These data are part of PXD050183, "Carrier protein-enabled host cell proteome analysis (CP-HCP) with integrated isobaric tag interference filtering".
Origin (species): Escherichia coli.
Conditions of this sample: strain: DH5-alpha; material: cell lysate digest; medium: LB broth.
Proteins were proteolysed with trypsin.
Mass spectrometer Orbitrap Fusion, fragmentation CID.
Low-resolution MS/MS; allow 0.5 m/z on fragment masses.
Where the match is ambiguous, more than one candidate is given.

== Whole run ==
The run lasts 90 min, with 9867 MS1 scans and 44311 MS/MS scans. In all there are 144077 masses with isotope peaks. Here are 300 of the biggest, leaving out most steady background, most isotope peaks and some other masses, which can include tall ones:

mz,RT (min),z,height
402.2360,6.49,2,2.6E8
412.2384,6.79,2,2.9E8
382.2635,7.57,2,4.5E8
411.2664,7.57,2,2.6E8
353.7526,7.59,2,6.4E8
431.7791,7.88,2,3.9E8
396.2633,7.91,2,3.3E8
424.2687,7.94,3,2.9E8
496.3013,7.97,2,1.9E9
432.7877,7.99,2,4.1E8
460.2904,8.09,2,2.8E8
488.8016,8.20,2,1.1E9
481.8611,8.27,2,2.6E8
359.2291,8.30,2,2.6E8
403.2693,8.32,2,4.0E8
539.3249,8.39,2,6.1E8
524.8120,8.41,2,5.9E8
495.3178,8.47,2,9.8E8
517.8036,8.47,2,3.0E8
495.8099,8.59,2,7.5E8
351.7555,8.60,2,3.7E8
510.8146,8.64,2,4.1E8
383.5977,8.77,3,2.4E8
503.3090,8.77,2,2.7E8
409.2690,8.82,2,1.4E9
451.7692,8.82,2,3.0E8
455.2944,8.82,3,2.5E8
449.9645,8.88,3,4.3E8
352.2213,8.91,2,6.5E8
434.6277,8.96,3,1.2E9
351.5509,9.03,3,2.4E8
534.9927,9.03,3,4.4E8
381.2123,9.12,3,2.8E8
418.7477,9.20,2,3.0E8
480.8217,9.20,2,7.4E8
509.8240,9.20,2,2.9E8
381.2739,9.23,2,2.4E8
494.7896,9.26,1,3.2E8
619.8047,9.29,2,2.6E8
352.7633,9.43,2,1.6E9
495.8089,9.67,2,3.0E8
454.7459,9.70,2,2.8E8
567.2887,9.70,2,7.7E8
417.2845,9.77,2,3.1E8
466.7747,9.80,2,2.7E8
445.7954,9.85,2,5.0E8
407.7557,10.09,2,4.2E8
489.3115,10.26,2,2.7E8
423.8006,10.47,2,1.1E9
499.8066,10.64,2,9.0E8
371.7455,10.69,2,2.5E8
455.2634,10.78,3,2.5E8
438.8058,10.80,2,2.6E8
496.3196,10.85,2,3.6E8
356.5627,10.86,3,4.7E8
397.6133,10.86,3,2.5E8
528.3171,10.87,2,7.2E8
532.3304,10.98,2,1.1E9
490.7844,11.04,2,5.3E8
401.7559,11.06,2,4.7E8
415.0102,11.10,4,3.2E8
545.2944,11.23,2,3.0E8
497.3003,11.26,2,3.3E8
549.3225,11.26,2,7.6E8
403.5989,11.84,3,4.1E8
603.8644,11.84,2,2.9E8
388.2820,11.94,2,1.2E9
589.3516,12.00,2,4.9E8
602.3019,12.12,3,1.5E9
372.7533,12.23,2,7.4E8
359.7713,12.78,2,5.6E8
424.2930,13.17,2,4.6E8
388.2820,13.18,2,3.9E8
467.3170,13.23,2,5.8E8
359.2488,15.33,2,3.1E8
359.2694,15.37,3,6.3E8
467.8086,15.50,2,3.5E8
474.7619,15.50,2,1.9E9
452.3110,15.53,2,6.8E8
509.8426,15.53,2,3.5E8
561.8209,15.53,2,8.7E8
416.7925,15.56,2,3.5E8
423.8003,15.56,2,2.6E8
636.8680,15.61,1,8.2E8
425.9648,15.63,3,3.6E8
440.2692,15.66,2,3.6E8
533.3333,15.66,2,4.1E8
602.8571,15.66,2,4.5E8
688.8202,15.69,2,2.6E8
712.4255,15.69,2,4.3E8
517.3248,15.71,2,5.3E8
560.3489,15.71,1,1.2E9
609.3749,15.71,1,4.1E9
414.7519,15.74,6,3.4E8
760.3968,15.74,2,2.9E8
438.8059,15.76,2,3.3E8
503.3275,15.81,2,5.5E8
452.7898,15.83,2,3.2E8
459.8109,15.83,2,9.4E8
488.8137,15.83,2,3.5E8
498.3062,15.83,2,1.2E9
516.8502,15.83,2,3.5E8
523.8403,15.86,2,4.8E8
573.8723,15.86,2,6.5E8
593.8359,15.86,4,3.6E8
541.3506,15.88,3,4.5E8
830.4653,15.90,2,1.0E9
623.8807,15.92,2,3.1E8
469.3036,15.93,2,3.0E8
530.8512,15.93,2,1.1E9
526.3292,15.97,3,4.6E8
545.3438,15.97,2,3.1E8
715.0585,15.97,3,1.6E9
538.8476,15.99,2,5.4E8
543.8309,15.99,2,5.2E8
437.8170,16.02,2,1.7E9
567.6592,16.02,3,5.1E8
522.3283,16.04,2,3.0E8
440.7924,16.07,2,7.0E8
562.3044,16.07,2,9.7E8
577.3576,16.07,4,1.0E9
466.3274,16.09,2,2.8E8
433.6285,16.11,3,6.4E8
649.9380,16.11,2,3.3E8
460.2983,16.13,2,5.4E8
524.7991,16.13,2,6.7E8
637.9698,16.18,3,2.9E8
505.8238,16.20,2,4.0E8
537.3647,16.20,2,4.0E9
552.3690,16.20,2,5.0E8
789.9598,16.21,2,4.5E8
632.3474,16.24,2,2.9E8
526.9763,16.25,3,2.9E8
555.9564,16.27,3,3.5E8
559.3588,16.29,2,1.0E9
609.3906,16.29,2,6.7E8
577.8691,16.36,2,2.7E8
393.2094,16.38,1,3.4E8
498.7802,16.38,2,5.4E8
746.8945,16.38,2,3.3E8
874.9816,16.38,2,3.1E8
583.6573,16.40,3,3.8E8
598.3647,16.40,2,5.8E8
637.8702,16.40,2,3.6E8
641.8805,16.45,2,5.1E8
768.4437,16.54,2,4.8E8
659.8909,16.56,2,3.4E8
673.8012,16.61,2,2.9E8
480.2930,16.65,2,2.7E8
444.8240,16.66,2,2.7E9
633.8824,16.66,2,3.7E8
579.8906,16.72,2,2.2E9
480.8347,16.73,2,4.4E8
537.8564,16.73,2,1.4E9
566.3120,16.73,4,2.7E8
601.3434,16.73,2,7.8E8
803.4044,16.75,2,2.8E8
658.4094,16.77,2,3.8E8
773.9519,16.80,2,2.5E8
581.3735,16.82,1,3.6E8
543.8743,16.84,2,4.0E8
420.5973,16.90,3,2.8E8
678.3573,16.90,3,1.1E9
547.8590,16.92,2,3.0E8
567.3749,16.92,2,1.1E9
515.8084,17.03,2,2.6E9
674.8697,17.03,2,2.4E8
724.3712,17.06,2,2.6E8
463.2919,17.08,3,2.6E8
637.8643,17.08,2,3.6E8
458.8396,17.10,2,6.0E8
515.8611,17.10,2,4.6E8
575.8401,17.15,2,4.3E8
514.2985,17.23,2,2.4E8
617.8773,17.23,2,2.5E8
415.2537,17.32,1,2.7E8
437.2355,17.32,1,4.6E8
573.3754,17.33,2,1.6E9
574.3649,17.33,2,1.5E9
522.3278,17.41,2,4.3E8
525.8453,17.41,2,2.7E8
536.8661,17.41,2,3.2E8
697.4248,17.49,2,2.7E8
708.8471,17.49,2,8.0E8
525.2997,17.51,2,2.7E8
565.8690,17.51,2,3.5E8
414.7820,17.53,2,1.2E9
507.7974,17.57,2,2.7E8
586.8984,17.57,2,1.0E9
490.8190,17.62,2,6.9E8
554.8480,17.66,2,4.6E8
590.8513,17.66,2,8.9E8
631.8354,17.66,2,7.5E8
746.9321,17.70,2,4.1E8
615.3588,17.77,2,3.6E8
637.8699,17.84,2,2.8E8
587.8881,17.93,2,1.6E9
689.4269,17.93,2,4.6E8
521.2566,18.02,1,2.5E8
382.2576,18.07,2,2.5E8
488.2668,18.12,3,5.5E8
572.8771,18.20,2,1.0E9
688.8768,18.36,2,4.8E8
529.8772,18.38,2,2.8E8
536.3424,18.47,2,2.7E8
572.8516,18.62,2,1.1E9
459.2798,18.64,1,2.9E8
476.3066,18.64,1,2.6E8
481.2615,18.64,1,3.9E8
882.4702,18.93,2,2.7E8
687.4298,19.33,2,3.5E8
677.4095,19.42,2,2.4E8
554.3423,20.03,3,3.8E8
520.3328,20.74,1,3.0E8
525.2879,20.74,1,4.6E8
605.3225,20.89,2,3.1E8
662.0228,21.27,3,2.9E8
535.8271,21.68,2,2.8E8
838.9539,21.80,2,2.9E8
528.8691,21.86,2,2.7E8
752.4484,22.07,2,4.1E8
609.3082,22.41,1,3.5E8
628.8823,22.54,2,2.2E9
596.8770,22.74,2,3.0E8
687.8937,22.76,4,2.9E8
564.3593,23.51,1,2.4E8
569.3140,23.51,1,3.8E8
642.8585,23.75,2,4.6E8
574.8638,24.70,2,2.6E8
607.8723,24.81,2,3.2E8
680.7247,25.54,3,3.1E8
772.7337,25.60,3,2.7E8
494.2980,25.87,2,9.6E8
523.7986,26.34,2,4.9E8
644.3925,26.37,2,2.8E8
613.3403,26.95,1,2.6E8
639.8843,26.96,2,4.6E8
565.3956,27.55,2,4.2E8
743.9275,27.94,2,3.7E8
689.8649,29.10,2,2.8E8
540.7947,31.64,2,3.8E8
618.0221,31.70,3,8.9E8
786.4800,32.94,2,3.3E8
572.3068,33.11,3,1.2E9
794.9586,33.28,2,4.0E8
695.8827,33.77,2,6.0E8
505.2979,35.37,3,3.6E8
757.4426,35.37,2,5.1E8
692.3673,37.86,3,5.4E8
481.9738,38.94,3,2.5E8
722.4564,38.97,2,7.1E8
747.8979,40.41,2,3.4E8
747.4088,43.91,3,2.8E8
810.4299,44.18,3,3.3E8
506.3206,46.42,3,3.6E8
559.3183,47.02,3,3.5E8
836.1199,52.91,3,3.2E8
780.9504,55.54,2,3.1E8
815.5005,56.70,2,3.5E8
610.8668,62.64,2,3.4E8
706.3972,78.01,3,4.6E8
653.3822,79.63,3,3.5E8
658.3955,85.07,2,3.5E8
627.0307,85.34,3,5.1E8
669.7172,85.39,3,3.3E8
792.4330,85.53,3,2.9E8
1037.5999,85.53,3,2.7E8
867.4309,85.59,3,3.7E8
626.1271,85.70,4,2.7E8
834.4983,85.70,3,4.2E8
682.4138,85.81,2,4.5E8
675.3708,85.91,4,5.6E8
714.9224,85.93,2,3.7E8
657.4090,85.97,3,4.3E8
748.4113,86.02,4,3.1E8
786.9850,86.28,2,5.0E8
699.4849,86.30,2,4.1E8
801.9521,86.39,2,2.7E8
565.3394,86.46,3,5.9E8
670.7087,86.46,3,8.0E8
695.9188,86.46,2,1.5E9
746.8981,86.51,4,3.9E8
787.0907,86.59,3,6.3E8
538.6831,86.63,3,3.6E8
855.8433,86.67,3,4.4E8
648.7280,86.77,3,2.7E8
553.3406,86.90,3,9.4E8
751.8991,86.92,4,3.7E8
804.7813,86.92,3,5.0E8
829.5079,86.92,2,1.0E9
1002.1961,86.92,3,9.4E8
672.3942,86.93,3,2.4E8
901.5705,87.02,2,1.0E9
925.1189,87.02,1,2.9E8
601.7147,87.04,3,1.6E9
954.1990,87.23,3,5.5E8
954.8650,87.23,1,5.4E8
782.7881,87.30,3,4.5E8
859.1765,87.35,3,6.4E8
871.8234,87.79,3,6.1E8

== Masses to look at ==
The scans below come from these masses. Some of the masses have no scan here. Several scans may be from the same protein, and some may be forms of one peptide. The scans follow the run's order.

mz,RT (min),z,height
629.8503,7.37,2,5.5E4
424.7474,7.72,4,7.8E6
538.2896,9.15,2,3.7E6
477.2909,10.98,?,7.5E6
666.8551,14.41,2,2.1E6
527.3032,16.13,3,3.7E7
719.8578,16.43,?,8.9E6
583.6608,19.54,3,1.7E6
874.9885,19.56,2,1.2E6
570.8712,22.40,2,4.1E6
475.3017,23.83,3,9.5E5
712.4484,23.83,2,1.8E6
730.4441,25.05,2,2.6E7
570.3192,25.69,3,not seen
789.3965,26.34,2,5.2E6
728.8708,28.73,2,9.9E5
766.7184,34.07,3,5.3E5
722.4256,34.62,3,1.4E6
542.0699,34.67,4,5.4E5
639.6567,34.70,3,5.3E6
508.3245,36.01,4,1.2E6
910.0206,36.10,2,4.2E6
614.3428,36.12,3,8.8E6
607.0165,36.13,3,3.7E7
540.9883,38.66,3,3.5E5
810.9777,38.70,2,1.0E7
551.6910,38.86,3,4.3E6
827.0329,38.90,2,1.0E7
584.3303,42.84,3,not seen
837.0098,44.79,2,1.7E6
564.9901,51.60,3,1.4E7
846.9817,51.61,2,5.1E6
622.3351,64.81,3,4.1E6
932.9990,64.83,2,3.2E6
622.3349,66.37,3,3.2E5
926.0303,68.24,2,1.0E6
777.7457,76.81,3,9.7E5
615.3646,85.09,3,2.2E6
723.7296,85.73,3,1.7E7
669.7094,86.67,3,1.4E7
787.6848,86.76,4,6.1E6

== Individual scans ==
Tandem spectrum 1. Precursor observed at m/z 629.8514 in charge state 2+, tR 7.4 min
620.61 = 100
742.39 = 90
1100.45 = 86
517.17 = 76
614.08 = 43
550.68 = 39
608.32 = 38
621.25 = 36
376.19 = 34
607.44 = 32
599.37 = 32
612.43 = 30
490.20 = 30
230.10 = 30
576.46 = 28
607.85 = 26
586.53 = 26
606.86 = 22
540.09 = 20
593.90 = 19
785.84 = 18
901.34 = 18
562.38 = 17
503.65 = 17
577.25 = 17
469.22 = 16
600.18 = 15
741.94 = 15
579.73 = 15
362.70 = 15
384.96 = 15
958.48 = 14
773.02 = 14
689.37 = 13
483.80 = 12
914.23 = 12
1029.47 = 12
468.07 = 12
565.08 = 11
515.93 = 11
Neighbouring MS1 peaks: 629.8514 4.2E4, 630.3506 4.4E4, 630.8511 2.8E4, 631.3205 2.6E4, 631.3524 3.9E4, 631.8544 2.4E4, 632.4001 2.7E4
Proposed sequence: (+229.16)-ATDDHNK(+229.16) (prob. 85%)
Protein: Dipeptide-binding protein (dppA, P23847)
Labelled peaks: 620.61 precursor-H2O 2+; 742.39 y4; 517.17 b3; 376.19 y1; 490.20 y2; 958.48 y6

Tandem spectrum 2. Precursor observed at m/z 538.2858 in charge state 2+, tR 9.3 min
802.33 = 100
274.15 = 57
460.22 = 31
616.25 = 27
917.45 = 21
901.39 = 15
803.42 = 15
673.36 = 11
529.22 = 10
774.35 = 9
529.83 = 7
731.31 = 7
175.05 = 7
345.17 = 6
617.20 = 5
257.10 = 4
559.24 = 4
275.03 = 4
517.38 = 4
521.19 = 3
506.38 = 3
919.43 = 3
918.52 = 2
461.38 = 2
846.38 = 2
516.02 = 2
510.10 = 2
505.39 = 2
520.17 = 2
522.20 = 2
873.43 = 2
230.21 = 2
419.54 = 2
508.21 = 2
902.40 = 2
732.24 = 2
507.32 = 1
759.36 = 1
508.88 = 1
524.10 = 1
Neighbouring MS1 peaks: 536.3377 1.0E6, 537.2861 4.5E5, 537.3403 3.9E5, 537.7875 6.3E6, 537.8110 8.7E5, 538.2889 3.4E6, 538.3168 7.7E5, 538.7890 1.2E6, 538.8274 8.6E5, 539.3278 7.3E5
Proposed sequence: (+229.16)-DDVNEVR (prob. 99%)
Protein: Translation initiation factor IF-2 (infB, P0A706)
Labelled peaks: 802.33 b5; 274.15 y2; 460.22 b2; 616.25 y5; 901.39 b6; 803.42 b5 13C; 673.36 b4; 529.22 precursor-H2O 2+; 774.35 a5; 731.31 y6; 175.05 y1; 345.17 b1; 617.20 y5 13C; 257.10 y2-NH3; 559.24 b3; 461.38 b2 13C; 902.40 b6 13C; 732.24 y6 13C

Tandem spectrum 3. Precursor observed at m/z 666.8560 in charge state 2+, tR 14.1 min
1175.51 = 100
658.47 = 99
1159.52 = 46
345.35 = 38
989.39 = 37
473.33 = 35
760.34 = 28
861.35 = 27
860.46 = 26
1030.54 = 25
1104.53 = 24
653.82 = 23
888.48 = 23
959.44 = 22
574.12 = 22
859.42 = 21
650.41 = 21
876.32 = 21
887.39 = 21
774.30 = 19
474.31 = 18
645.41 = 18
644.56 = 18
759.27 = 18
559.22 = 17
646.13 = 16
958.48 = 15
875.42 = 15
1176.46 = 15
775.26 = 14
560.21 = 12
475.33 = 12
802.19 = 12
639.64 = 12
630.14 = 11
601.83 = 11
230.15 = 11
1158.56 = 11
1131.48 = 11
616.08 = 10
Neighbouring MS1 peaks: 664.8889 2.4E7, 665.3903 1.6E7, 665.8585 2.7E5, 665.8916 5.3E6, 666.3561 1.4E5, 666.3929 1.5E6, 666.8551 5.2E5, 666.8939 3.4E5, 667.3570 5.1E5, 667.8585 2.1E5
Proposed sequence: (+229.16)-DLTAEQAAER (prob. 99%)
Protein: Galactose-1-phosphate uridylyltransferase (galT, P09148)
Labelled peaks: 574.12 y5; 859.42 a6; 887.39 b6; 774.30 y7; 759.27 b5; 559.22 b3; 958.48 b7; 875.42 y8; 630.14 b4; 1158.56 b9

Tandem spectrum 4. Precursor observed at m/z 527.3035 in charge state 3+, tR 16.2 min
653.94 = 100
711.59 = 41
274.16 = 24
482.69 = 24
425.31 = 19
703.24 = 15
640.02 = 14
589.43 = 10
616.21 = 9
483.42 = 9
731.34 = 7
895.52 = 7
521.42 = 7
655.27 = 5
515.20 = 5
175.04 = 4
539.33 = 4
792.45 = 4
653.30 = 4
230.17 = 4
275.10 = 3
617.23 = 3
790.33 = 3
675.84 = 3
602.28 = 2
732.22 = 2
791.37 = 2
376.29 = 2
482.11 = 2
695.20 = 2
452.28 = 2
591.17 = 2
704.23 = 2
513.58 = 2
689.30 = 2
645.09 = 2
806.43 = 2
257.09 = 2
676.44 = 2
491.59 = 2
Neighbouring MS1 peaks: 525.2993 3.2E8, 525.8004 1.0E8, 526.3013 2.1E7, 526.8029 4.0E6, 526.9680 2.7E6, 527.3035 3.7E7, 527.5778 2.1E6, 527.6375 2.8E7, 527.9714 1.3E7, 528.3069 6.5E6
Compared with scan 2, the neutral mass is about 504.33 Da heavier. The peaks in common include that scan's y1, y2, y5 and y6.
Proposed sequence: (+229.16)-FK(+229.16)DDVNEVR (prob. 99%)
Protein: Translation initiation factor IF-2 (infB, P0A706)
Labelled peaks: 653.94 b7 2+; 274.16 y2; 482.69 b4 2+; 425.31 b3 2+; 703.24 b8 2+; 589.43 b6 2+; 616.21 y5; 731.34 y6; 521.42 precursor-H2O 3+; 175.04 y1; 617.23 y5 13C; 602.28 y8 2+; 732.22 y6 13C

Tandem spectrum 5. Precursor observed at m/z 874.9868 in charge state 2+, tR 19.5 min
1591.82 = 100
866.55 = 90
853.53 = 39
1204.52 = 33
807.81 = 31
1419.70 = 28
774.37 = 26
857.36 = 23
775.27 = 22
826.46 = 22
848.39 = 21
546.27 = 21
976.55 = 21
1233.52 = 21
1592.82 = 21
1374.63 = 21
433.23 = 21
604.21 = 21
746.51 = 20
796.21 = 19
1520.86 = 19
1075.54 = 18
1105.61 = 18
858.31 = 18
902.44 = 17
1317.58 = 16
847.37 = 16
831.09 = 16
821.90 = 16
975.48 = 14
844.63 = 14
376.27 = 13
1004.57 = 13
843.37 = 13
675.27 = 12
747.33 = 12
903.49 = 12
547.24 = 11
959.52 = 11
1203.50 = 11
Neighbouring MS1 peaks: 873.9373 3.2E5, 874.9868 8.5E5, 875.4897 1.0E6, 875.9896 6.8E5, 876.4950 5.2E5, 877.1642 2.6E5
Proposed sequence: (+229.16)-TWQEQTAELGK(+229.16) (prob. 99%)
Protein: Galactose-1-phosphate uridylyltransferase (galT, P09148)
Labelled peaks: 774.37 b4; 546.27 y3; 433.23 y2; 746.51 y5; 902.44 b5; 847.37 y6; 975.48 y7; 376.27 y1; 675.27 y4; 747.33 y5 13C; 903.49 b5 13C; 1203.50 b8

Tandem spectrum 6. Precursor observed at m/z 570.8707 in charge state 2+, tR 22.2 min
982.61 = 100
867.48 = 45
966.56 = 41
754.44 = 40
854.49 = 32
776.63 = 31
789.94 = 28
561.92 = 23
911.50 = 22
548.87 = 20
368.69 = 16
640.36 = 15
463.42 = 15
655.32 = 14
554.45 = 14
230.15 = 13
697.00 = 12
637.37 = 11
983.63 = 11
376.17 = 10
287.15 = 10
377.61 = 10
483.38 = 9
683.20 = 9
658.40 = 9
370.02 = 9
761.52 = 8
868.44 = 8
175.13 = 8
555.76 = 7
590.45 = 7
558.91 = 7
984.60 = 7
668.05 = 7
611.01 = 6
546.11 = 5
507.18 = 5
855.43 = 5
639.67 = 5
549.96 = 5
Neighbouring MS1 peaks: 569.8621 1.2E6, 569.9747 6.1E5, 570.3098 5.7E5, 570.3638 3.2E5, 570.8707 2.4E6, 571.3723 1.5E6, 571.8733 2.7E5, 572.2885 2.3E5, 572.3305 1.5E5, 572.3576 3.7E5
Proposed sequence: (+229.16)-GPVATVLVR (prob. 99%)
Protein: Translation initiation factor IF-2 (infB, P0A706)
Labelled peaks: 867.48 b7; 966.56 b8; 754.44 b6; 854.49 y8; 561.92 precursor-H2O 2+; 640.36 y6-H2O; 655.32 b5; 554.45 b4; 637.37 b5-H2O; 287.15 b1; 483.38 b3; 658.40 y6; 868.44 b7 13C; 175.13 y1; 855.43 y8 13C

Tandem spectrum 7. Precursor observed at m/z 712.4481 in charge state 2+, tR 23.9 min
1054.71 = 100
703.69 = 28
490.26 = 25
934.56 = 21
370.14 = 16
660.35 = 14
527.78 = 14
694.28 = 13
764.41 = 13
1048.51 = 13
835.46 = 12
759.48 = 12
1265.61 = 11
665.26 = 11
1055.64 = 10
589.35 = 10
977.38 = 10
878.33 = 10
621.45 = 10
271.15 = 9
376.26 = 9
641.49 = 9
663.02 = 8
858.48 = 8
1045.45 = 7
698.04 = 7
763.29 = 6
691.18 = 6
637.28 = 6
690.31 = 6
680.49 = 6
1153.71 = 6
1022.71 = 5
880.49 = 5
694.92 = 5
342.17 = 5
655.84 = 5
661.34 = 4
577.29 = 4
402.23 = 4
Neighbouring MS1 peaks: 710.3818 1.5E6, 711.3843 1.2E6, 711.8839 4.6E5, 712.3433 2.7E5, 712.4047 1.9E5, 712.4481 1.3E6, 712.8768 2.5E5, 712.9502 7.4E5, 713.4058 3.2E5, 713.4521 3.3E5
Proposed sequence: AAQVPVVVAVNK(+229.16) (prob. 99%)
Protein: Translation initiation factor IF-2 (infB, P0A706)
Labelled peaks: 1054.71 y8; 703.69 precursor-H2O 2+; 490.26 y2; 934.56 b10; 370.14 b4; 660.35 y4; 527.78 y8 2+; 764.41 b8; 1048.51 b11; 835.46 b9; 759.48 y5; 665.26 b7; 1055.64 y8 13C; 589.35 y3; 271.15 b3; 376.26 y1; 641.49 y10 2+; 858.48 y6; 637.28 a7; 1153.71 y9; 342.17 a4; 661.34 y4 13C; 577.29 y9 2+

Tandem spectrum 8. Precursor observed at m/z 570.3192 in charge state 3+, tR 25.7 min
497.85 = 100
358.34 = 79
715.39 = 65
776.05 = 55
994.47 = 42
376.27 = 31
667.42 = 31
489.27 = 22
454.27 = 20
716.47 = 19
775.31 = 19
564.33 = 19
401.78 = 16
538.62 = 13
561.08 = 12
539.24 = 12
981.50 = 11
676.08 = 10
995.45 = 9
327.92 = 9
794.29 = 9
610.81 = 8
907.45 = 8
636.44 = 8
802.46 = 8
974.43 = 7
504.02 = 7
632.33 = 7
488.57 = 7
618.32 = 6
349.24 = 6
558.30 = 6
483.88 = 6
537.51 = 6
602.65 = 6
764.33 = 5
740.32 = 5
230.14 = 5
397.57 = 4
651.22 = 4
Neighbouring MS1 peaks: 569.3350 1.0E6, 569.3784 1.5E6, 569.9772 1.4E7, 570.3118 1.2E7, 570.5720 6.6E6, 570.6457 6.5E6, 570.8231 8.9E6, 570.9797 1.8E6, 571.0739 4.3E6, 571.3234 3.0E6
Proposed sequence: (+229.16)-AAM(+15.99)SGMLSPELK(+229.16) (prob. 50%); or (+229.16)-AAMSGM(+15.99)LSPELK(+229.16) (prob. 45%)
The doubt is over which residue is modified.
Protein: Translation initiation factor IF-2 (infB, P0A706)
Labelled peaks for the leading candidate: 497.85 b8 2+; 358.34 y4 2+ or y1-H2O; 715.39 y4; 994.47 b8; 376.27 y1; 667.42 b11 2+; 489.27 y2; 454.27 b7 2+; 716.47 y4 13C; 564.33 precursor-H2O 3+; 401.78 y5 2+; 995.45 b8 13C; 794.29 b6; 610.81 b10 2+; 907.45 b7; 802.46 y5; 618.32 y3

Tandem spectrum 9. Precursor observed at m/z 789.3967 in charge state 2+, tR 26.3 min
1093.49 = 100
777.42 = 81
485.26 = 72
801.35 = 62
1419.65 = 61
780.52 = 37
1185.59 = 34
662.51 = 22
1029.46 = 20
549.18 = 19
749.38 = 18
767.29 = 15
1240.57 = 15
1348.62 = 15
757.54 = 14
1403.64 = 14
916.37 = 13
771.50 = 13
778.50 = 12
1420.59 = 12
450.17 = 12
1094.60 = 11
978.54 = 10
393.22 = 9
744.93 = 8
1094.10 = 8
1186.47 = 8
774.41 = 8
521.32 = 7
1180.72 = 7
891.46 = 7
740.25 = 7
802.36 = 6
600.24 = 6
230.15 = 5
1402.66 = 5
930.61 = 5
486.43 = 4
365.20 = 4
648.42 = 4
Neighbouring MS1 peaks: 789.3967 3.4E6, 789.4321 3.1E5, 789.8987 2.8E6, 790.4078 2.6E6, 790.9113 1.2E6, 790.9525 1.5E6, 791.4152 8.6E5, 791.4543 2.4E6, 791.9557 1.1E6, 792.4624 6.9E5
Proposed sequence: (+229.16)-YGVIDNSDFYR (prob. 99%)
Protein: Phosphoserine aminotransferase (serC, Q8XEA7)
Labelled peaks: 1093.49 b8; 777.42 b5; 485.26 y3; 801.35 y6; 780.52 precursor-H2O 2+; 1185.59 y10; 662.51 b4; 1029.46 y8; 549.18 b3; 749.38 a5; 1240.57 b9; 1403.64 b10; 916.37 y7; 778.50 b5 13C; 450.17 b2; 978.54 b7; 393.22 b1; 1186.47 y10 13C; 521.32 a3; 891.46 b6; 802.36 y6 13C; 600.24 y4; 486.43 y3 13C; 365.20 a1

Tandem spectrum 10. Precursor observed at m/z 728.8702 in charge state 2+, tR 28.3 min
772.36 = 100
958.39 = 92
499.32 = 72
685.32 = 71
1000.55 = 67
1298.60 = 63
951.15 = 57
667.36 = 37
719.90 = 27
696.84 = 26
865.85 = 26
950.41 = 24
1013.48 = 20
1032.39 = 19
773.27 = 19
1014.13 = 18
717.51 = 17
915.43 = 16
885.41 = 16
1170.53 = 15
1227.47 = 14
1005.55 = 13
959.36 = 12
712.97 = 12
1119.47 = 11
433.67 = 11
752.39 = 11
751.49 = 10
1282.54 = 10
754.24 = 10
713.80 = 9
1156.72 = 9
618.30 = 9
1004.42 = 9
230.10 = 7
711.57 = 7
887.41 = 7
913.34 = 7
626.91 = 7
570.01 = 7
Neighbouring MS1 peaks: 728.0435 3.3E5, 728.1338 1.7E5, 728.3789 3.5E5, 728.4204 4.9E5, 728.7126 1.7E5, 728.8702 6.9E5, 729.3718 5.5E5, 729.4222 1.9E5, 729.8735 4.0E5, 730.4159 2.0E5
Proposed sequence: (+229.16)-GPDADSLFSYR (prob. 99%)
Protein: NADH-quinone oxidoreductase subunit N (nuoN, P0AFF1)
Labelled peaks: 772.36 y6; 958.39 y8; 499.32 b3; 685.32 y5; 667.36 b5-H2O or y5-H2O; 719.90 precursor-H2O 2+; 1032.39 b8; 773.27 y6 13C; 885.41 b7; 1170.53 y10; 959.36 y8 13C; 1119.47 b9; 1282.54 b10; 754.24 b6-H2O; 887.41 y7

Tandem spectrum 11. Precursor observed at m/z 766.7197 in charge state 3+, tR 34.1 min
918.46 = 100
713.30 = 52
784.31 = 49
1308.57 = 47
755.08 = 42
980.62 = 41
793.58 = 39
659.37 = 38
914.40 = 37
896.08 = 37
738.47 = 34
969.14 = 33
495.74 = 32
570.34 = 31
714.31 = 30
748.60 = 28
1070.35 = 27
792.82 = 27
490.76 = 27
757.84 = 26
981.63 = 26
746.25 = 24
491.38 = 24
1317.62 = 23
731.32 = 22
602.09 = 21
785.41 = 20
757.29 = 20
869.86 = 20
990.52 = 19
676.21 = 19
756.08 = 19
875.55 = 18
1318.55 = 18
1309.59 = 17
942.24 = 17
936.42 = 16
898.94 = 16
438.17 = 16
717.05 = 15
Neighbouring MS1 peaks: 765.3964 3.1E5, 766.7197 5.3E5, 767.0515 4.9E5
Proposed sequence: (+229.16)-QVLPAHDPDC(+57.02)FLC(+57.02)AGNVR (prob. 90%)
Protein: Galactose-1-phosphate uridylyltransferase (galT, P09148)
Labelled peaks: 918.46 y8-H2O or b14-H2O 2+; 1308.57 y11; 755.08 b11 2+; 738.47 b5; 495.74 b7 2+; 570.34 b3; 602.09 b9 2+; 990.52 b7; 676.21 y6; 875.55 b6; 1309.59 y11 13C; 936.42 y8; 438.17 b6 2+

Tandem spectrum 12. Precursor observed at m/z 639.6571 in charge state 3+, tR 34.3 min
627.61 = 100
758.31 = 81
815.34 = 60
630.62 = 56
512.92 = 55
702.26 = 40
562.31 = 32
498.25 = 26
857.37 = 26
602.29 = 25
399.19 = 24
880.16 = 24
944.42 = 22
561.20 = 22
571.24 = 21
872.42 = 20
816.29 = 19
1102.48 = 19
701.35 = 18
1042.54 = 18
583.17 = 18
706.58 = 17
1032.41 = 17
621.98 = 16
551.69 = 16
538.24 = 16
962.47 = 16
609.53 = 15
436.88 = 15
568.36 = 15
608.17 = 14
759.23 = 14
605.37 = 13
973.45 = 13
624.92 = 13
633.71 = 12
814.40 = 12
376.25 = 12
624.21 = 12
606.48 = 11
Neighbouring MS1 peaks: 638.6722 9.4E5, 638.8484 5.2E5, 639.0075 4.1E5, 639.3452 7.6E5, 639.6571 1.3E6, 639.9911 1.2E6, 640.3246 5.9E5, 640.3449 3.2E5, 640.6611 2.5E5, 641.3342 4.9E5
Proposed sequence: (+229.16)-DWNGLGTSVMEVSHR (prob. 99%)
Protein: Phosphoserine aminotransferase (serC, Q8XEA7)
Labelled peaks: 758.31 y6; 815.34 b5; 702.26 b4; 498.25 y4; 857.37 y7; 399.19 y3; 944.42 y8; 571.24 b9-H2O 2+; 872.42 b6; 816.29 b5 13C; 1102.48 y10; 701.35 b11-H2O 2+; 551.69 y10 2+; 608.17 y11 2+; 759.23 y6 13C; 973.45 b7; 633.71 precursor-H2O 3+

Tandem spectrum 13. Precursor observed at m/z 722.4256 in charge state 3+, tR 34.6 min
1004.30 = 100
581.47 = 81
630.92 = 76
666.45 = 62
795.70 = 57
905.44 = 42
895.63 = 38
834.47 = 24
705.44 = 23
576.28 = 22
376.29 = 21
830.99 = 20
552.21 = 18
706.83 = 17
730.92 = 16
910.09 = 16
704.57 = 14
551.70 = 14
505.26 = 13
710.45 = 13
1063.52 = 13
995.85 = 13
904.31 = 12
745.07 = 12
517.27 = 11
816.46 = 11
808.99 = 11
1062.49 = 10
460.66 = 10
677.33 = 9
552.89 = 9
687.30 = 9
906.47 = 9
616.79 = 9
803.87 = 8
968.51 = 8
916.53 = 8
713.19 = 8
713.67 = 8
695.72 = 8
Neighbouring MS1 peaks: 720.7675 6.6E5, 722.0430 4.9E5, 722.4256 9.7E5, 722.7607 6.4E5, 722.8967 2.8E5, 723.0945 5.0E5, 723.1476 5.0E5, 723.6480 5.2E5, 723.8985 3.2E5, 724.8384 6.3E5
Proposed sequence: (+229.16)-GK(+229.16)EFIQVAEEAEK(+229.16) (prob. 99%)
Protein: Phosphoserine aminotransferase (serC, Q8XEA7)
Labelled peaks: 581.47 b6 2+; 630.92 b7 2+; 666.45 b8 2+; 795.70 b10 2+; 905.44 y6; 895.63 b12 2+; 834.47 y5; 705.44 y4; 576.28 y3; 376.29 y1; 830.99 b11 2+; 730.92 b9 2+; 505.26 y2; 517.27 b5 2+; 460.66 b4 2+; 906.47 y6 13C

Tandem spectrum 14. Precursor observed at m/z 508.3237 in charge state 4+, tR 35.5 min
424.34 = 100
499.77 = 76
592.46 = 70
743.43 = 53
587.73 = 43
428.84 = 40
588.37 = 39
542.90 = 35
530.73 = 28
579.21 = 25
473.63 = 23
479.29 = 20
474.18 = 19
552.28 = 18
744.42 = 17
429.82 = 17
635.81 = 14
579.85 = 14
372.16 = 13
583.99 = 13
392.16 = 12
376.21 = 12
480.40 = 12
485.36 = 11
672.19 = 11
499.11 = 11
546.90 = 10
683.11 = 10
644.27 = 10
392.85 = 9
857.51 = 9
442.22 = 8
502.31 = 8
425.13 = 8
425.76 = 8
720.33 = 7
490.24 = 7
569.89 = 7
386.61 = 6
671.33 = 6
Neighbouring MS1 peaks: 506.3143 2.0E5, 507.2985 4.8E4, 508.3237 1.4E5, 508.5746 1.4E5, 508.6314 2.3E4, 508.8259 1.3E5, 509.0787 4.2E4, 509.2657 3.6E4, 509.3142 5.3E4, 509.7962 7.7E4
Proposed sequence: (+229.16)-LTDLAINNVNK(+229.16)K(+229.16) (prob. 50%); or (+229.16)-LTDLALNNVNK(+229.16)K(+229.16) (prob. 50%)
These differ only by I and L, which have the same mass.
Protein: Protein YciF (yciF, P21362)
Labelled peaks for the leading candidate: 424.34 y3 2+; 592.46 b9 2+; 743.43 b5; 587.73 y6 2+; 428.84 b6 2+; 542.90 b8 2+; 744.42 b5 13C; 376.21 y1; 672.19 b4

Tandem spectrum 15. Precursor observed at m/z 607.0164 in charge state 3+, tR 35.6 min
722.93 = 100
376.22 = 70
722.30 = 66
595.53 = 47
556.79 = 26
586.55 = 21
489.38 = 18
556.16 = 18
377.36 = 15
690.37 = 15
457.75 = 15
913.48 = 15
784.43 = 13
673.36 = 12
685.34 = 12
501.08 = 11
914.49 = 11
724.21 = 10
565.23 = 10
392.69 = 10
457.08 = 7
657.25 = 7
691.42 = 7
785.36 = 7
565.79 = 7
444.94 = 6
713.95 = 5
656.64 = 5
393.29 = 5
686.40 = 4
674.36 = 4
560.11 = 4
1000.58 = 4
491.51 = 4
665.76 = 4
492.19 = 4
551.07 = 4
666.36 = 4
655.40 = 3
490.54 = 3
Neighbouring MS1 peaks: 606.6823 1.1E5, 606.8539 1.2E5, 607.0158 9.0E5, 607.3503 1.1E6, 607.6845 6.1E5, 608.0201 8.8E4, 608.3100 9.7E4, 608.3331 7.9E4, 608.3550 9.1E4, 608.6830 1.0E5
Proposed sequence: (+229.16)-IDQVVESESNLK(+229.16) (prob. 99%)
Protein: Protein YciF (yciF, P21362)
Labelled peaks: 376.22 y1; 722.30 b11 2+; 489.38 y2; 556.16 b8-H2O 2+; 377.36 y1 13C; 690.37 y4; 457.75 b6 2+; 913.48 b6; 784.43 b5; 673.36 y4-NH3; 685.34 b4; 501.08 b7 2+; 565.23 b8 2+; 392.69 b5 2+; 691.42 y4 13C; 785.36 b5 13C; 686.40 b4 13C; 674.36 y4-NH3 13C; 1000.58 b7; 665.76 b10 2+; 490.54 y2 13C

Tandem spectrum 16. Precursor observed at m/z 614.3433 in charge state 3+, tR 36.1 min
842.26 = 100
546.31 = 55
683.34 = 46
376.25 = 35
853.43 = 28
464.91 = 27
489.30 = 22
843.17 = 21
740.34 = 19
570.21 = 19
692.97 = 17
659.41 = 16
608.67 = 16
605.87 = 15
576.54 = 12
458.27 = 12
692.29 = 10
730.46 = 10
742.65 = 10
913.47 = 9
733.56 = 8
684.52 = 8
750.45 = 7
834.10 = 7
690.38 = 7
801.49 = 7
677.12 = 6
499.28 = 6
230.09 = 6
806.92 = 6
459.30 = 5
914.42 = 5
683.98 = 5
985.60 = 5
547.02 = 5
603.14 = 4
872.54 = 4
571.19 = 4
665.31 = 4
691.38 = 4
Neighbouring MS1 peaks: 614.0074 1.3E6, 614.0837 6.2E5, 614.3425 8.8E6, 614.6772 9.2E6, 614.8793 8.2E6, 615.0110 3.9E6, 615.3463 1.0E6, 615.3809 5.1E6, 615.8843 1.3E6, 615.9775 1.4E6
Compared with scan 15, this peptide measures about 21.98 Da heavier. Recurring here: scan 15's b6, y1, y2 and y4. Moved by the same mass, divided by the ion's charge: scan 15's b8 2+ to 576.54, b11 2+ to 733.56.
Proposed sequence: (+229.16)-IDQVVESESNLK(+229.16) and a sodium ion in place of a proton (+21.982 Da), position not fixed by the fragments (prob. 90%)
Protein: Protein YciF (yciF, P21362)
Labelled peaks: 683.34 y10-H2O 2+; 376.25 y1; 464.91 y6 2+; 489.30 y2; 570.21 y8-NH3 2+ or y8-H2O 2+; 608.67 precursor-H2O 3+; 576.54 b8 2+; 458.27 b2; 692.29 y10 2+; 913.47 b6; 733.56 b11 2+; 690.38 y4; 914.42 b6 13C; 691.38 y4 13C

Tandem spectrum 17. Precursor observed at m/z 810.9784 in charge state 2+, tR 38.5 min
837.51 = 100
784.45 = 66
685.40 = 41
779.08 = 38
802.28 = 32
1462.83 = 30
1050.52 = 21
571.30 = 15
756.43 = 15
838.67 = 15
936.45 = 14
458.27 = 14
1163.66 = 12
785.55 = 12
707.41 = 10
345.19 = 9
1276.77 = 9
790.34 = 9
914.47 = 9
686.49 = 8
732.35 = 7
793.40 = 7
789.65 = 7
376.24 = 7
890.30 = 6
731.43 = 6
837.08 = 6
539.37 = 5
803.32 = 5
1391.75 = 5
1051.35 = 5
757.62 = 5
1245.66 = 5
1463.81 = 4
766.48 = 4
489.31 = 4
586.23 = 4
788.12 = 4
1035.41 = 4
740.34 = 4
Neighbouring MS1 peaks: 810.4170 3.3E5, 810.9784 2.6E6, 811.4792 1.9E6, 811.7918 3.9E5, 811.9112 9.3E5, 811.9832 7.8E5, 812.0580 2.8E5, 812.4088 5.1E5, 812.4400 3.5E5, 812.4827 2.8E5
Proposed sequence: (+229.16)-DLLNVPSNYK(+229.16) (prob. 99%)
Protein: Phosphoserine aminotransferase (serC, Q8XEA7)
Labelled peaks: 837.51 y5; 784.45 b5; 685.40 b4; 802.28 precursor-H2O 2+; 1050.52 y7; 571.30 b3; 756.43 a5; 838.67 y5 13C; 936.45 y6; 458.27 b2; 1163.66 y8; 785.55 b5 13C; 345.19 b1; 1276.77 y9; 686.49 b4 13C; 376.24 y1; 539.37 y2; 1051.35 y7 13C; 1245.66 b9; 766.48 b5-H2O; 740.34 y4

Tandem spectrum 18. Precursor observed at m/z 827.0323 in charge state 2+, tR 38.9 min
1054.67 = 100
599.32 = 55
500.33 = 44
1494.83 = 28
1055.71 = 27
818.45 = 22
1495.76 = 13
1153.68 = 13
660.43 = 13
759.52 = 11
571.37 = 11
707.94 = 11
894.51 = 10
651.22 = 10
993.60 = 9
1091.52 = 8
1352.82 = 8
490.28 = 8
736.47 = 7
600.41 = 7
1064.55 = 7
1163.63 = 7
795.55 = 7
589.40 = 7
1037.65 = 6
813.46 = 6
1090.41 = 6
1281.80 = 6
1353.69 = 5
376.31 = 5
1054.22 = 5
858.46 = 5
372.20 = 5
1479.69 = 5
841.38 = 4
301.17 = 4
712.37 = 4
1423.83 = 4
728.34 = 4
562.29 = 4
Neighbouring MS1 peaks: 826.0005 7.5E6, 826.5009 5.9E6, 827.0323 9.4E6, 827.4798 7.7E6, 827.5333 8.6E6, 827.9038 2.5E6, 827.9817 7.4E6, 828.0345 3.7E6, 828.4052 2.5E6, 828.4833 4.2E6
Relative to scan 7, this peptide measures about 229.17 Da heavier. Shared peaks include scan 7's y1, y2, y3, y4, y5, y6, y8 and y9. Moved by the same mass: that scan's b3 to 500.33, b4 to 599.32, b7 to 894.51, b8 to 993.60, b9 to 1064.55.
Proposed sequence: (+229.16)-AAQVPVVVAVNK(+229.16) (prob. 99%)
Protein: Translation initiation factor IF-2 (infB, P0A706)
Labelled peaks: 1054.67 y8; 599.32 b4; 500.33 b3; 1055.71 y8 13C; 1153.68 y9; 660.43 y4; 759.52 y5; 571.37 a4 or y3-H2O; 894.51 b7; 993.60 b8; 1352.82 y11; 490.28 y2; 600.41 b4 13C; 1064.55 b9; 1163.63 b10; 795.55 b6; 589.40 y3; 1037.65 y8-NH3; 1281.80 y10; 1353.69 y11 13C; 376.31 y1; 858.46 y6; 372.20 b2; 301.17 b1

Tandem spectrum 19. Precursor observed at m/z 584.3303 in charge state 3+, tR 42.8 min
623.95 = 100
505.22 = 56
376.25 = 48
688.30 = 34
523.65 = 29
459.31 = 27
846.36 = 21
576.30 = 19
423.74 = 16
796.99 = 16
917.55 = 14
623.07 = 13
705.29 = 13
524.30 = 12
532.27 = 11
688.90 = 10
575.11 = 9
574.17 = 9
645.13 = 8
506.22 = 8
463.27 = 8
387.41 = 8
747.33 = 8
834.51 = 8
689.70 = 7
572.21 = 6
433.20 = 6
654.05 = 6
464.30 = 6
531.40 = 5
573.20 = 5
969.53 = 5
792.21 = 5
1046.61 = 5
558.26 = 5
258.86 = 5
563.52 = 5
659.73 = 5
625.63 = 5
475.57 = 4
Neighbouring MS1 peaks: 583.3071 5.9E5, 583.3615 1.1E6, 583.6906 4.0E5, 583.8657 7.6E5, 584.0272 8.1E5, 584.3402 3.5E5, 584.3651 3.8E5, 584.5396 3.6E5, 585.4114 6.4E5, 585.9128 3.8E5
Relative to scan 13, this peptide measures about 414.29 Da lighter. Shared peaks include that scan's y1, y2, y3, y4 and y5. Shifted by that mass, divided by the ion's charge: scan 13's b7 2+ to 423.74 (b5 2+ here), b8 2+ to 459.31 (b6 2+ here), b9 2+ to 523.65 (b7 2+ here), b11 2+ to 623.95 (b9 2+ here), b12 2+ to 688.30 (b10 2+ here).
Proposed sequence: (+229.16)-EFIQVAEEAEK(+229.16) (prob. 99%)
Protein: Phosphoserine aminotransferase (serC, Q8XEA7)
Labelled peaks: 623.95 b9 2+; 505.22 y2; 376.25 y1; 688.30 b10 2+; 523.65 b7 2+; 459.31 b6 2+; 846.36 b5; 576.30 y3; 423.74 b5 2+; 917.55 b6; 705.29 y4; 747.33 b4; 834.51 y5; 1046.61 b7

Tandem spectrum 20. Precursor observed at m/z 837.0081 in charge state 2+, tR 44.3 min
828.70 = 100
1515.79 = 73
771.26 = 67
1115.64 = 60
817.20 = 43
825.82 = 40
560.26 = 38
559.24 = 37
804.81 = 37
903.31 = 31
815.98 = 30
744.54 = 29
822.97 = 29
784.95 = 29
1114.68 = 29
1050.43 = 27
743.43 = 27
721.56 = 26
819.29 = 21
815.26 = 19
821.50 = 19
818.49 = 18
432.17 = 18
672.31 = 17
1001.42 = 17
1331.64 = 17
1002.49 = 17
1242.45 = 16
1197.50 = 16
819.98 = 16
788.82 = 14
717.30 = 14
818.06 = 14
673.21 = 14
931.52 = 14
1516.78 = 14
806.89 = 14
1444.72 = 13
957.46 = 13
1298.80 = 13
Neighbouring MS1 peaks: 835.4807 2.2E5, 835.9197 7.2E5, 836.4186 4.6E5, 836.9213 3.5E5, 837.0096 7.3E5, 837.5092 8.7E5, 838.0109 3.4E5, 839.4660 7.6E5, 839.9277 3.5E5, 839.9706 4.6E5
Proposed sequence: (+229.16)-LTDLAINNVNK(+229.16) (prob. 45%); or (+229.16)-LTDLALNNVNK(+229.16) (prob. 45%)
These differ only by I and L, which have the same mass.
Protein: Protein YciF (yciF, P21362)
Labelled peaks for the leading candidate: 817.20 y5; 559.24 b3; 1114.68 y8; 743.43 b5; 672.31 b4; 1001.42 y7; 818.06 y5 13C

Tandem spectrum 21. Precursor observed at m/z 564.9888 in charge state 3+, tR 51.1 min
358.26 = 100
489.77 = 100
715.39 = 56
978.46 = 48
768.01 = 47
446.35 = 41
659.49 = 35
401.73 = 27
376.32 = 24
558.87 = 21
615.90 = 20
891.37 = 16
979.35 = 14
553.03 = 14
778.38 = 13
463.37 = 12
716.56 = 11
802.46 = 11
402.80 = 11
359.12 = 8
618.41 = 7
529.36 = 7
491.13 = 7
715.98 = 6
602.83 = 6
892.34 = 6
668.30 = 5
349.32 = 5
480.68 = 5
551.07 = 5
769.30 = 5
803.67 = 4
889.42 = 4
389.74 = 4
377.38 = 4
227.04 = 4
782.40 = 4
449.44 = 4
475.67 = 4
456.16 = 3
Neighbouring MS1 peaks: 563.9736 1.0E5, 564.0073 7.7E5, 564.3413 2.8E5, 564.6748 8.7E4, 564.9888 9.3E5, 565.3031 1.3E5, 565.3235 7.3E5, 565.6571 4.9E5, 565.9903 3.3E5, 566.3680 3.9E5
Proposed sequence: (+229.16)-AAMSGMLSPELK(+229.16) (prob. 99%)
Protein: Translation initiation factor IF-2 (infB, P0A706)
Labelled peaks: 358.26 y1-H2O or y4 2+; 489.77 b8 2+; 715.39 y4; 978.46 b8; 446.35 b7 2+; 659.49 b11 2+; 401.73 y5 2+; 376.32 y1; 558.87 precursor-H2O 3+; 891.37 b7; 979.35 b8 13C; 778.38 b6; 802.46 y5; 618.41 y3; 529.36 b9-H2O 2+; 602.83 b10 2+; 892.34 b7 13C; 389.74 b6 2+; 377.38 y1 13C; 449.44 y6-H2O 2+

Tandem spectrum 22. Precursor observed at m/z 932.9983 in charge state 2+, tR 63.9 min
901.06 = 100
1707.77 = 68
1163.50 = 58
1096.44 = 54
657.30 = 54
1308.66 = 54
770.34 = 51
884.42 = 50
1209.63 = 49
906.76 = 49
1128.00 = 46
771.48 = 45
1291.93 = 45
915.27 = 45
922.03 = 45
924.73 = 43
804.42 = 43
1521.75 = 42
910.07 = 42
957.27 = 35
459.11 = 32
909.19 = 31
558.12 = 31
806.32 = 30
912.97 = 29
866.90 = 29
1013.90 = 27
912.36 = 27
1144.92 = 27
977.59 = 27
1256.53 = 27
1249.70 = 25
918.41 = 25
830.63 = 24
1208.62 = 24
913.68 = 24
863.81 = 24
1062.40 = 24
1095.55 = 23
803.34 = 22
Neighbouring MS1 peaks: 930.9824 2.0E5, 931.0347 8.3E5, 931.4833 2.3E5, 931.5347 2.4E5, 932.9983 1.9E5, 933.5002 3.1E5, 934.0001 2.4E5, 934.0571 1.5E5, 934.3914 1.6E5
Proposed sequence: (+229.16)-DNVVIYEGELESLR (prob. 90%)
Protein: Translation initiation factor IF-2 (infB, P0A706)
Labelled peaks: 657.30 b4; 770.34 b5; 915.27 b6-H2O or y8-NH3; 924.73 precursor-NH3 2+; 459.11 b2; 558.12 b3; 1208.62 y10; 1062.40 b7; 1095.55 y9; 803.34 y7

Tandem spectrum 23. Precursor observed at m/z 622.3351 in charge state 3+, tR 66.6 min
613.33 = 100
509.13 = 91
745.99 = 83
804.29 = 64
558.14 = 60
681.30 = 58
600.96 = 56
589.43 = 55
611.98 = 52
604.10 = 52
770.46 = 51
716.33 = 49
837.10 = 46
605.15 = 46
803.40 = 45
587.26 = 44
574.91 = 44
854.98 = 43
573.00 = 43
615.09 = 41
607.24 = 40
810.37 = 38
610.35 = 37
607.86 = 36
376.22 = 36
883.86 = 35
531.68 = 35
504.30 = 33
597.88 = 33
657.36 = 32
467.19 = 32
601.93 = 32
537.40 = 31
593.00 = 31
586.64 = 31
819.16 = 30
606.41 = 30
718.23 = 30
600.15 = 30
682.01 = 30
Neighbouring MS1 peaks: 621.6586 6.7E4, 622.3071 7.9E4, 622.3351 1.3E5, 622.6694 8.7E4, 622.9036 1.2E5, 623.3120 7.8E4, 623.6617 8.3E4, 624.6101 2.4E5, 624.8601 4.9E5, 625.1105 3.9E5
The same neutral mass as scan 22, in a different charge state, but 3 min later. Recurring here: scan 22's b3, b4, b5 and y7.
Proposed sequence: (+229.16)-DNVVIYEGELESLR (prob. 99%)
Protein: Translation initiation factor IF-2 (infB, P0A706)
Labelled peaks: 745.99 b11 2+; 558.14 b3; 681.30 b10 2+; 770.46 b5; 803.40 y7; 531.68 b7 2+; 504.30 y4; 657.36 b4; 600.15 y5-NH3

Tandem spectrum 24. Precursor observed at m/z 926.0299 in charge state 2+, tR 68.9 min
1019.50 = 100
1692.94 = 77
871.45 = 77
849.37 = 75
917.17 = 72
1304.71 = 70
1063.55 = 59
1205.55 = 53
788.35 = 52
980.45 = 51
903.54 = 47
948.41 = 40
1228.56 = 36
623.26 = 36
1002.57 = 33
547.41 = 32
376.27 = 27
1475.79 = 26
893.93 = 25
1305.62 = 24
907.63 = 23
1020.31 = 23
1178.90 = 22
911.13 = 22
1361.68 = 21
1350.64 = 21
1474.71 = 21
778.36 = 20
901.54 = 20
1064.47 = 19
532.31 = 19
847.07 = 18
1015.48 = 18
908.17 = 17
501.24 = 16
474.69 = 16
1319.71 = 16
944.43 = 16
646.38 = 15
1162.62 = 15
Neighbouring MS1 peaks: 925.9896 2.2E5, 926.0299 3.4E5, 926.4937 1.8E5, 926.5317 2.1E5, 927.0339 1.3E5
Proposed sequence: (+229.16)-ASIYNAMPLEGVK(+229.16) (prob. 99%)
Protein: Phosphoserine aminotransferase (serC, Q8XEA7)
Labelled peaks: 871.45 y6; 849.37 b6; 917.17 precursor-H2O 2+; 980.45 b7; 1002.57 y7; 376.27 y1; 1475.79 b12; 1350.64 y10; 778.36 b5; 532.31 y3; 501.24 b3; 1319.71 b10; 646.38 b4-H2O; 1162.62 a9

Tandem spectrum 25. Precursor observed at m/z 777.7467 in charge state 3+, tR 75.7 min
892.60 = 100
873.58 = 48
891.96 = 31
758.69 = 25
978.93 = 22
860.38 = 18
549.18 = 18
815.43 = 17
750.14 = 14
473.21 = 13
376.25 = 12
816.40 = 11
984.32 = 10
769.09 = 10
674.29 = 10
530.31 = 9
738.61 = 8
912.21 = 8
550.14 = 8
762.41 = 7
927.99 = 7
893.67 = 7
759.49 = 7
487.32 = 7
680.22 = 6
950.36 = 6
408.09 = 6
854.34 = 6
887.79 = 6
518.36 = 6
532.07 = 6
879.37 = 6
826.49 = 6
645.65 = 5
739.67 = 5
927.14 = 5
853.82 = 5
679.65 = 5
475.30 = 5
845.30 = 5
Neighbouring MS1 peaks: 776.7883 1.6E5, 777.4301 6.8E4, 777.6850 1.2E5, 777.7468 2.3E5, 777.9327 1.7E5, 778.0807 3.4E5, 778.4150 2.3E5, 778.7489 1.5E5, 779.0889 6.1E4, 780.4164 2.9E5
Proposed sequence: unidentified

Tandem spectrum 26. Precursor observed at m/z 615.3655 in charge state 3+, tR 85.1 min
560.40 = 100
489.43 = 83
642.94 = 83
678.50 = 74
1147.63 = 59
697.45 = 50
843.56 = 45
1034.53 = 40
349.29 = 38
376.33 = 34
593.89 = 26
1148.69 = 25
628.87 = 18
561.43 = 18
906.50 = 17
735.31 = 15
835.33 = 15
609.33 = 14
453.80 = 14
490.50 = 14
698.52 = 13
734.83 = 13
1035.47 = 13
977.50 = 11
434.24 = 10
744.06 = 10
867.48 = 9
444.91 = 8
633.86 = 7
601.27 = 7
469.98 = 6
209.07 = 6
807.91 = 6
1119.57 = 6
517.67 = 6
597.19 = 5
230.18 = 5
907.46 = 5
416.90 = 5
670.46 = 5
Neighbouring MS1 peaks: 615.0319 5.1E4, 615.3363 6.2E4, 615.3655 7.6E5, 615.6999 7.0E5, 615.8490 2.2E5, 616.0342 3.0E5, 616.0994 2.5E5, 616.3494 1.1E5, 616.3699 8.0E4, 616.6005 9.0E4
Proposed sequence: (+229.16)-LEESFAAGLHALK(+229.16) (prob. 99%)
Protein: Phosphoserine aminotransferase (serC, Q8XEA7)
Labelled peaks: 560.40 y3; 489.43 y2 or b7 2+; 642.94 b10 2+; 678.50 b11 2+; 1147.63 b9; 697.45 y4; 1034.53 b8; 349.29 y4 2+; 376.33 y1; 1148.69 b9 13C; 561.43 y3 13C; 906.50 b6; 735.31 b12 2+; 835.33 b5; 609.33 precursor-H2O 3+; 453.80 b6 2+; 698.52 y4 13C; 1035.47 b8 13C; 977.50 b7; 434.24 y6 2+; 867.48 y6; 444.91 b6-H2O 2+; 633.86 b10-H2O 2+; 601.27 b3; 469.98 y7 2+; 517.67 b8 2+; 907.46 b6 13C; 670.46 b4-H2O

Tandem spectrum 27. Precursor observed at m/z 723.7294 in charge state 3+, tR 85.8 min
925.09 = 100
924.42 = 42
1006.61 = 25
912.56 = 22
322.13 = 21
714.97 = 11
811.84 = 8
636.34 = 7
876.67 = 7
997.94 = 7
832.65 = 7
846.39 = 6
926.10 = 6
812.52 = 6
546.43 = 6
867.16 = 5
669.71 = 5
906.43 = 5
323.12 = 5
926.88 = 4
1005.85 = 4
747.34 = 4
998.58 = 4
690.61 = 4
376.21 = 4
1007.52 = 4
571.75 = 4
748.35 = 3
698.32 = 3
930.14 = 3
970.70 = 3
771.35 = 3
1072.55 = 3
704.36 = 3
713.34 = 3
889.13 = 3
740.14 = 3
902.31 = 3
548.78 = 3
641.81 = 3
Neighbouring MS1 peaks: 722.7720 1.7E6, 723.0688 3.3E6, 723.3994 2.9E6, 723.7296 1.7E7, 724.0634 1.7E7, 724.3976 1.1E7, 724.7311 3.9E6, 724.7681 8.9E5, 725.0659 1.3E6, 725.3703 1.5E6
Proposed sequence: (+229.16)-EFIQVAEEAEK(+229.16)DFR (prob. 99%)
Protein: Phosphoserine aminotransferase (serC, Q8XEA7)
Labelled peaks: 924.42 b12 2+; 322.13 y2; 997.94 b13 2+; 832.65 y12 2+; 846.39 b5; 867.16 b11 2+; 747.34 b4

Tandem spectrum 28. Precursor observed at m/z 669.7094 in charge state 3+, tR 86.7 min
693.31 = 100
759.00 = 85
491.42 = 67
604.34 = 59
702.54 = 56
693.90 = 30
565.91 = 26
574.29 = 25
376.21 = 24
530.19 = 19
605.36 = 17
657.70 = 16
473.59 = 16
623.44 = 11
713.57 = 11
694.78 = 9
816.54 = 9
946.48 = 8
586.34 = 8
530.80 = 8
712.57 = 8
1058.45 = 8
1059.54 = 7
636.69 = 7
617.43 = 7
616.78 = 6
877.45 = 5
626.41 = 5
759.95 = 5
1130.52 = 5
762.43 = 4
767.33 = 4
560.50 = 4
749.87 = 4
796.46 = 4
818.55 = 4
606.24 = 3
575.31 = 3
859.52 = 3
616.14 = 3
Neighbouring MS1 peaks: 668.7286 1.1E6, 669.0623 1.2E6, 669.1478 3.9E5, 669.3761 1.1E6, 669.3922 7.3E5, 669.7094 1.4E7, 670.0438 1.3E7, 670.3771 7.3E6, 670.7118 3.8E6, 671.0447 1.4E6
Proposed sequence: (+229.16)-MNVPFQLADSALDK(+229.16) (prob. 99%)
Protein: Phosphoserine aminotransferase (serC, Q8XEA7)
Labelled peaks: 693.31 b11-H2O 2+; 759.00 b12 2+; 491.42 y2; 604.34 y3; 702.54 b11 2+; 565.91 b8 2+; 574.29 b3; 376.21 y1; 530.19 b7 2+; 605.36 y3 13C; 623.44 b9 2+; 816.54 b13 2+; 946.48 b6; 586.34 y3-H2O or y9-H2O 2+; 877.45 y6; 1130.52 b8; 762.43 y5; 749.87 b12-H2O 2+; 818.55 b5; 575.31 b3 13C; 859.52 y6-H2O

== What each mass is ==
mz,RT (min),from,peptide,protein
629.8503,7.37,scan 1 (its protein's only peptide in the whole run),(+229.16)-ATDDHNK(+229.16),dppA (rests on one peptide)
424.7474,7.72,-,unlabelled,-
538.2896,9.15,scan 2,(+229.16)-DDVNEVR,infB
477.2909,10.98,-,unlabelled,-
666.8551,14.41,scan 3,(+229.16)-DLTAEQAAER,galT
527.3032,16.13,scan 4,(+229.16)-FK(+229.16)DDVNEVR,infB
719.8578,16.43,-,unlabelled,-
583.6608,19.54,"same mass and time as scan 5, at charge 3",(+229.16)-TWQEQTAELGK(+229.16),galT
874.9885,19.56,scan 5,(+229.16)-TWQEQTAELGK(+229.16),galT
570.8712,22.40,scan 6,(+229.16)-GPVATVLVR,infB
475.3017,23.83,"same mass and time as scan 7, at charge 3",AAQVPVVVAVNK(+229.16),infB
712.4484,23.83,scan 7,AAQVPVVVAVNK(+229.16),infB
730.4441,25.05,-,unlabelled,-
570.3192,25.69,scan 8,(+229.16)-AAM(+15.99)SGMLSPELK(+229.16) (site uncertain),infB
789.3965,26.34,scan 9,(+229.16)-YGVIDNSDFYR,serC
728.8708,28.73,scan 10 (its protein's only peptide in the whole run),(+229.16)-GPDADSLFSYR,nuoN (rests on one peptide)
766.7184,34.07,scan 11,(+229.16)-QVLPAHDPDC(+57.02)FLC(+57.02)AGNVR,galT
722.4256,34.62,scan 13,(+229.16)-GK(+229.16)EFIQVAEEAEK(+229.16),serC
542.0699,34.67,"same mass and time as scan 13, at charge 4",(+229.16)-GK(+229.16)EFIQVAEEAEK(+229.16),serC
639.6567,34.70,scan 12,(+229.16)-DWNGLGTSVMEVSHR,serC
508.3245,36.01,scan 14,(+229.16)-LTDLAINNVNK(+229.16)K(+229.16) (I or L uncertain),yciF
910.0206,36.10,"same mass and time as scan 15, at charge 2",(+229.16)-IDQVVESESNLK(+229.16),yciF
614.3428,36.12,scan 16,"(+229.16)-IDQVVESESNLK(+229.16) plus a sodium ion in place of a proton (+21.982 Da), site not determined",yciF
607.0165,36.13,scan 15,(+229.16)-IDQVVESESNLK(+229.16),yciF
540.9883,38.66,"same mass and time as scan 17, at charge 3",(+229.16)-DLLNVPSNYK(+229.16),serC
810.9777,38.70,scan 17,(+229.16)-DLLNVPSNYK(+229.16),serC
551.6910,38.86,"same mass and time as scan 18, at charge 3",(+229.16)-AAQVPVVVAVNK(+229.16),infB
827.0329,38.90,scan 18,(+229.16)-AAQVPVVVAVNK(+229.16),infB
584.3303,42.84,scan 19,(+229.16)-EFIQVAEEAEK(+229.16),serC
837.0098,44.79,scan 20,(+229.16)-LTDLAINNVNK(+229.16) (I or L uncertain),yciF
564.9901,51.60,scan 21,(+229.16)-AAMSGMLSPELK(+229.16),infB
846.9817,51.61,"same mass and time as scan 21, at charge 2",(+229.16)-AAMSGMLSPELK(+229.16),infB
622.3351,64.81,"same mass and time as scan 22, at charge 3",(+229.16)-DNVVIYEGELESLR,infB
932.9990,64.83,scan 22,(+229.16)-DNVVIYEGELESLR,infB
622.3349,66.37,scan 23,(+229.16)-DNVVIYEGELESLR,infB
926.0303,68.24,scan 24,(+229.16)-ASIYNAMPLEGVK(+229.16),serC
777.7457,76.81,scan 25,unlabelled,-
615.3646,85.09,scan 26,(+229.16)-LEESFAAGLHALK(+229.16),serC
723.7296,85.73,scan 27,(+229.16)-EFIQVAEEAEK(+229.16)DFR,serC
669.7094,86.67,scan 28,(+229.16)-MNVPFQLADSALDK(+229.16),serC
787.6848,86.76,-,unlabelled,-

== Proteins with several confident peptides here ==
- Scans 2, 4, 6, 7, 8, 18, 21, 22 and 23: 6 peptides of Translation initiation factor IF-2 (infB, P0A706). These scans cover residues 488-499, 579-587, 780-791, 833-846 and 848-856 of its 890 residues.
- Scans 3, 5 and 11: 3 peptides of Galactose-1-phosphate uridylyltransferase (galT, P09148). These scans cover residues 43-60, 133-143 and 325-334 of its 348 residues.
- Scans 9, 12, 13, 17, 19, 24, 26, 27 and 28: 9 peptides of Phosphoserine aminotransferase (serC, Q8XEA7). These scans cover residues 28-68, 277-287, 298-311, 314-326 and 336-348 of its 362 residues.
- Scans 14, 15, 16 and 20: 3 peptides of Protein YciF (yciF, P21362). These scans cover residues 58-69 and 150-161 of its 166 residues.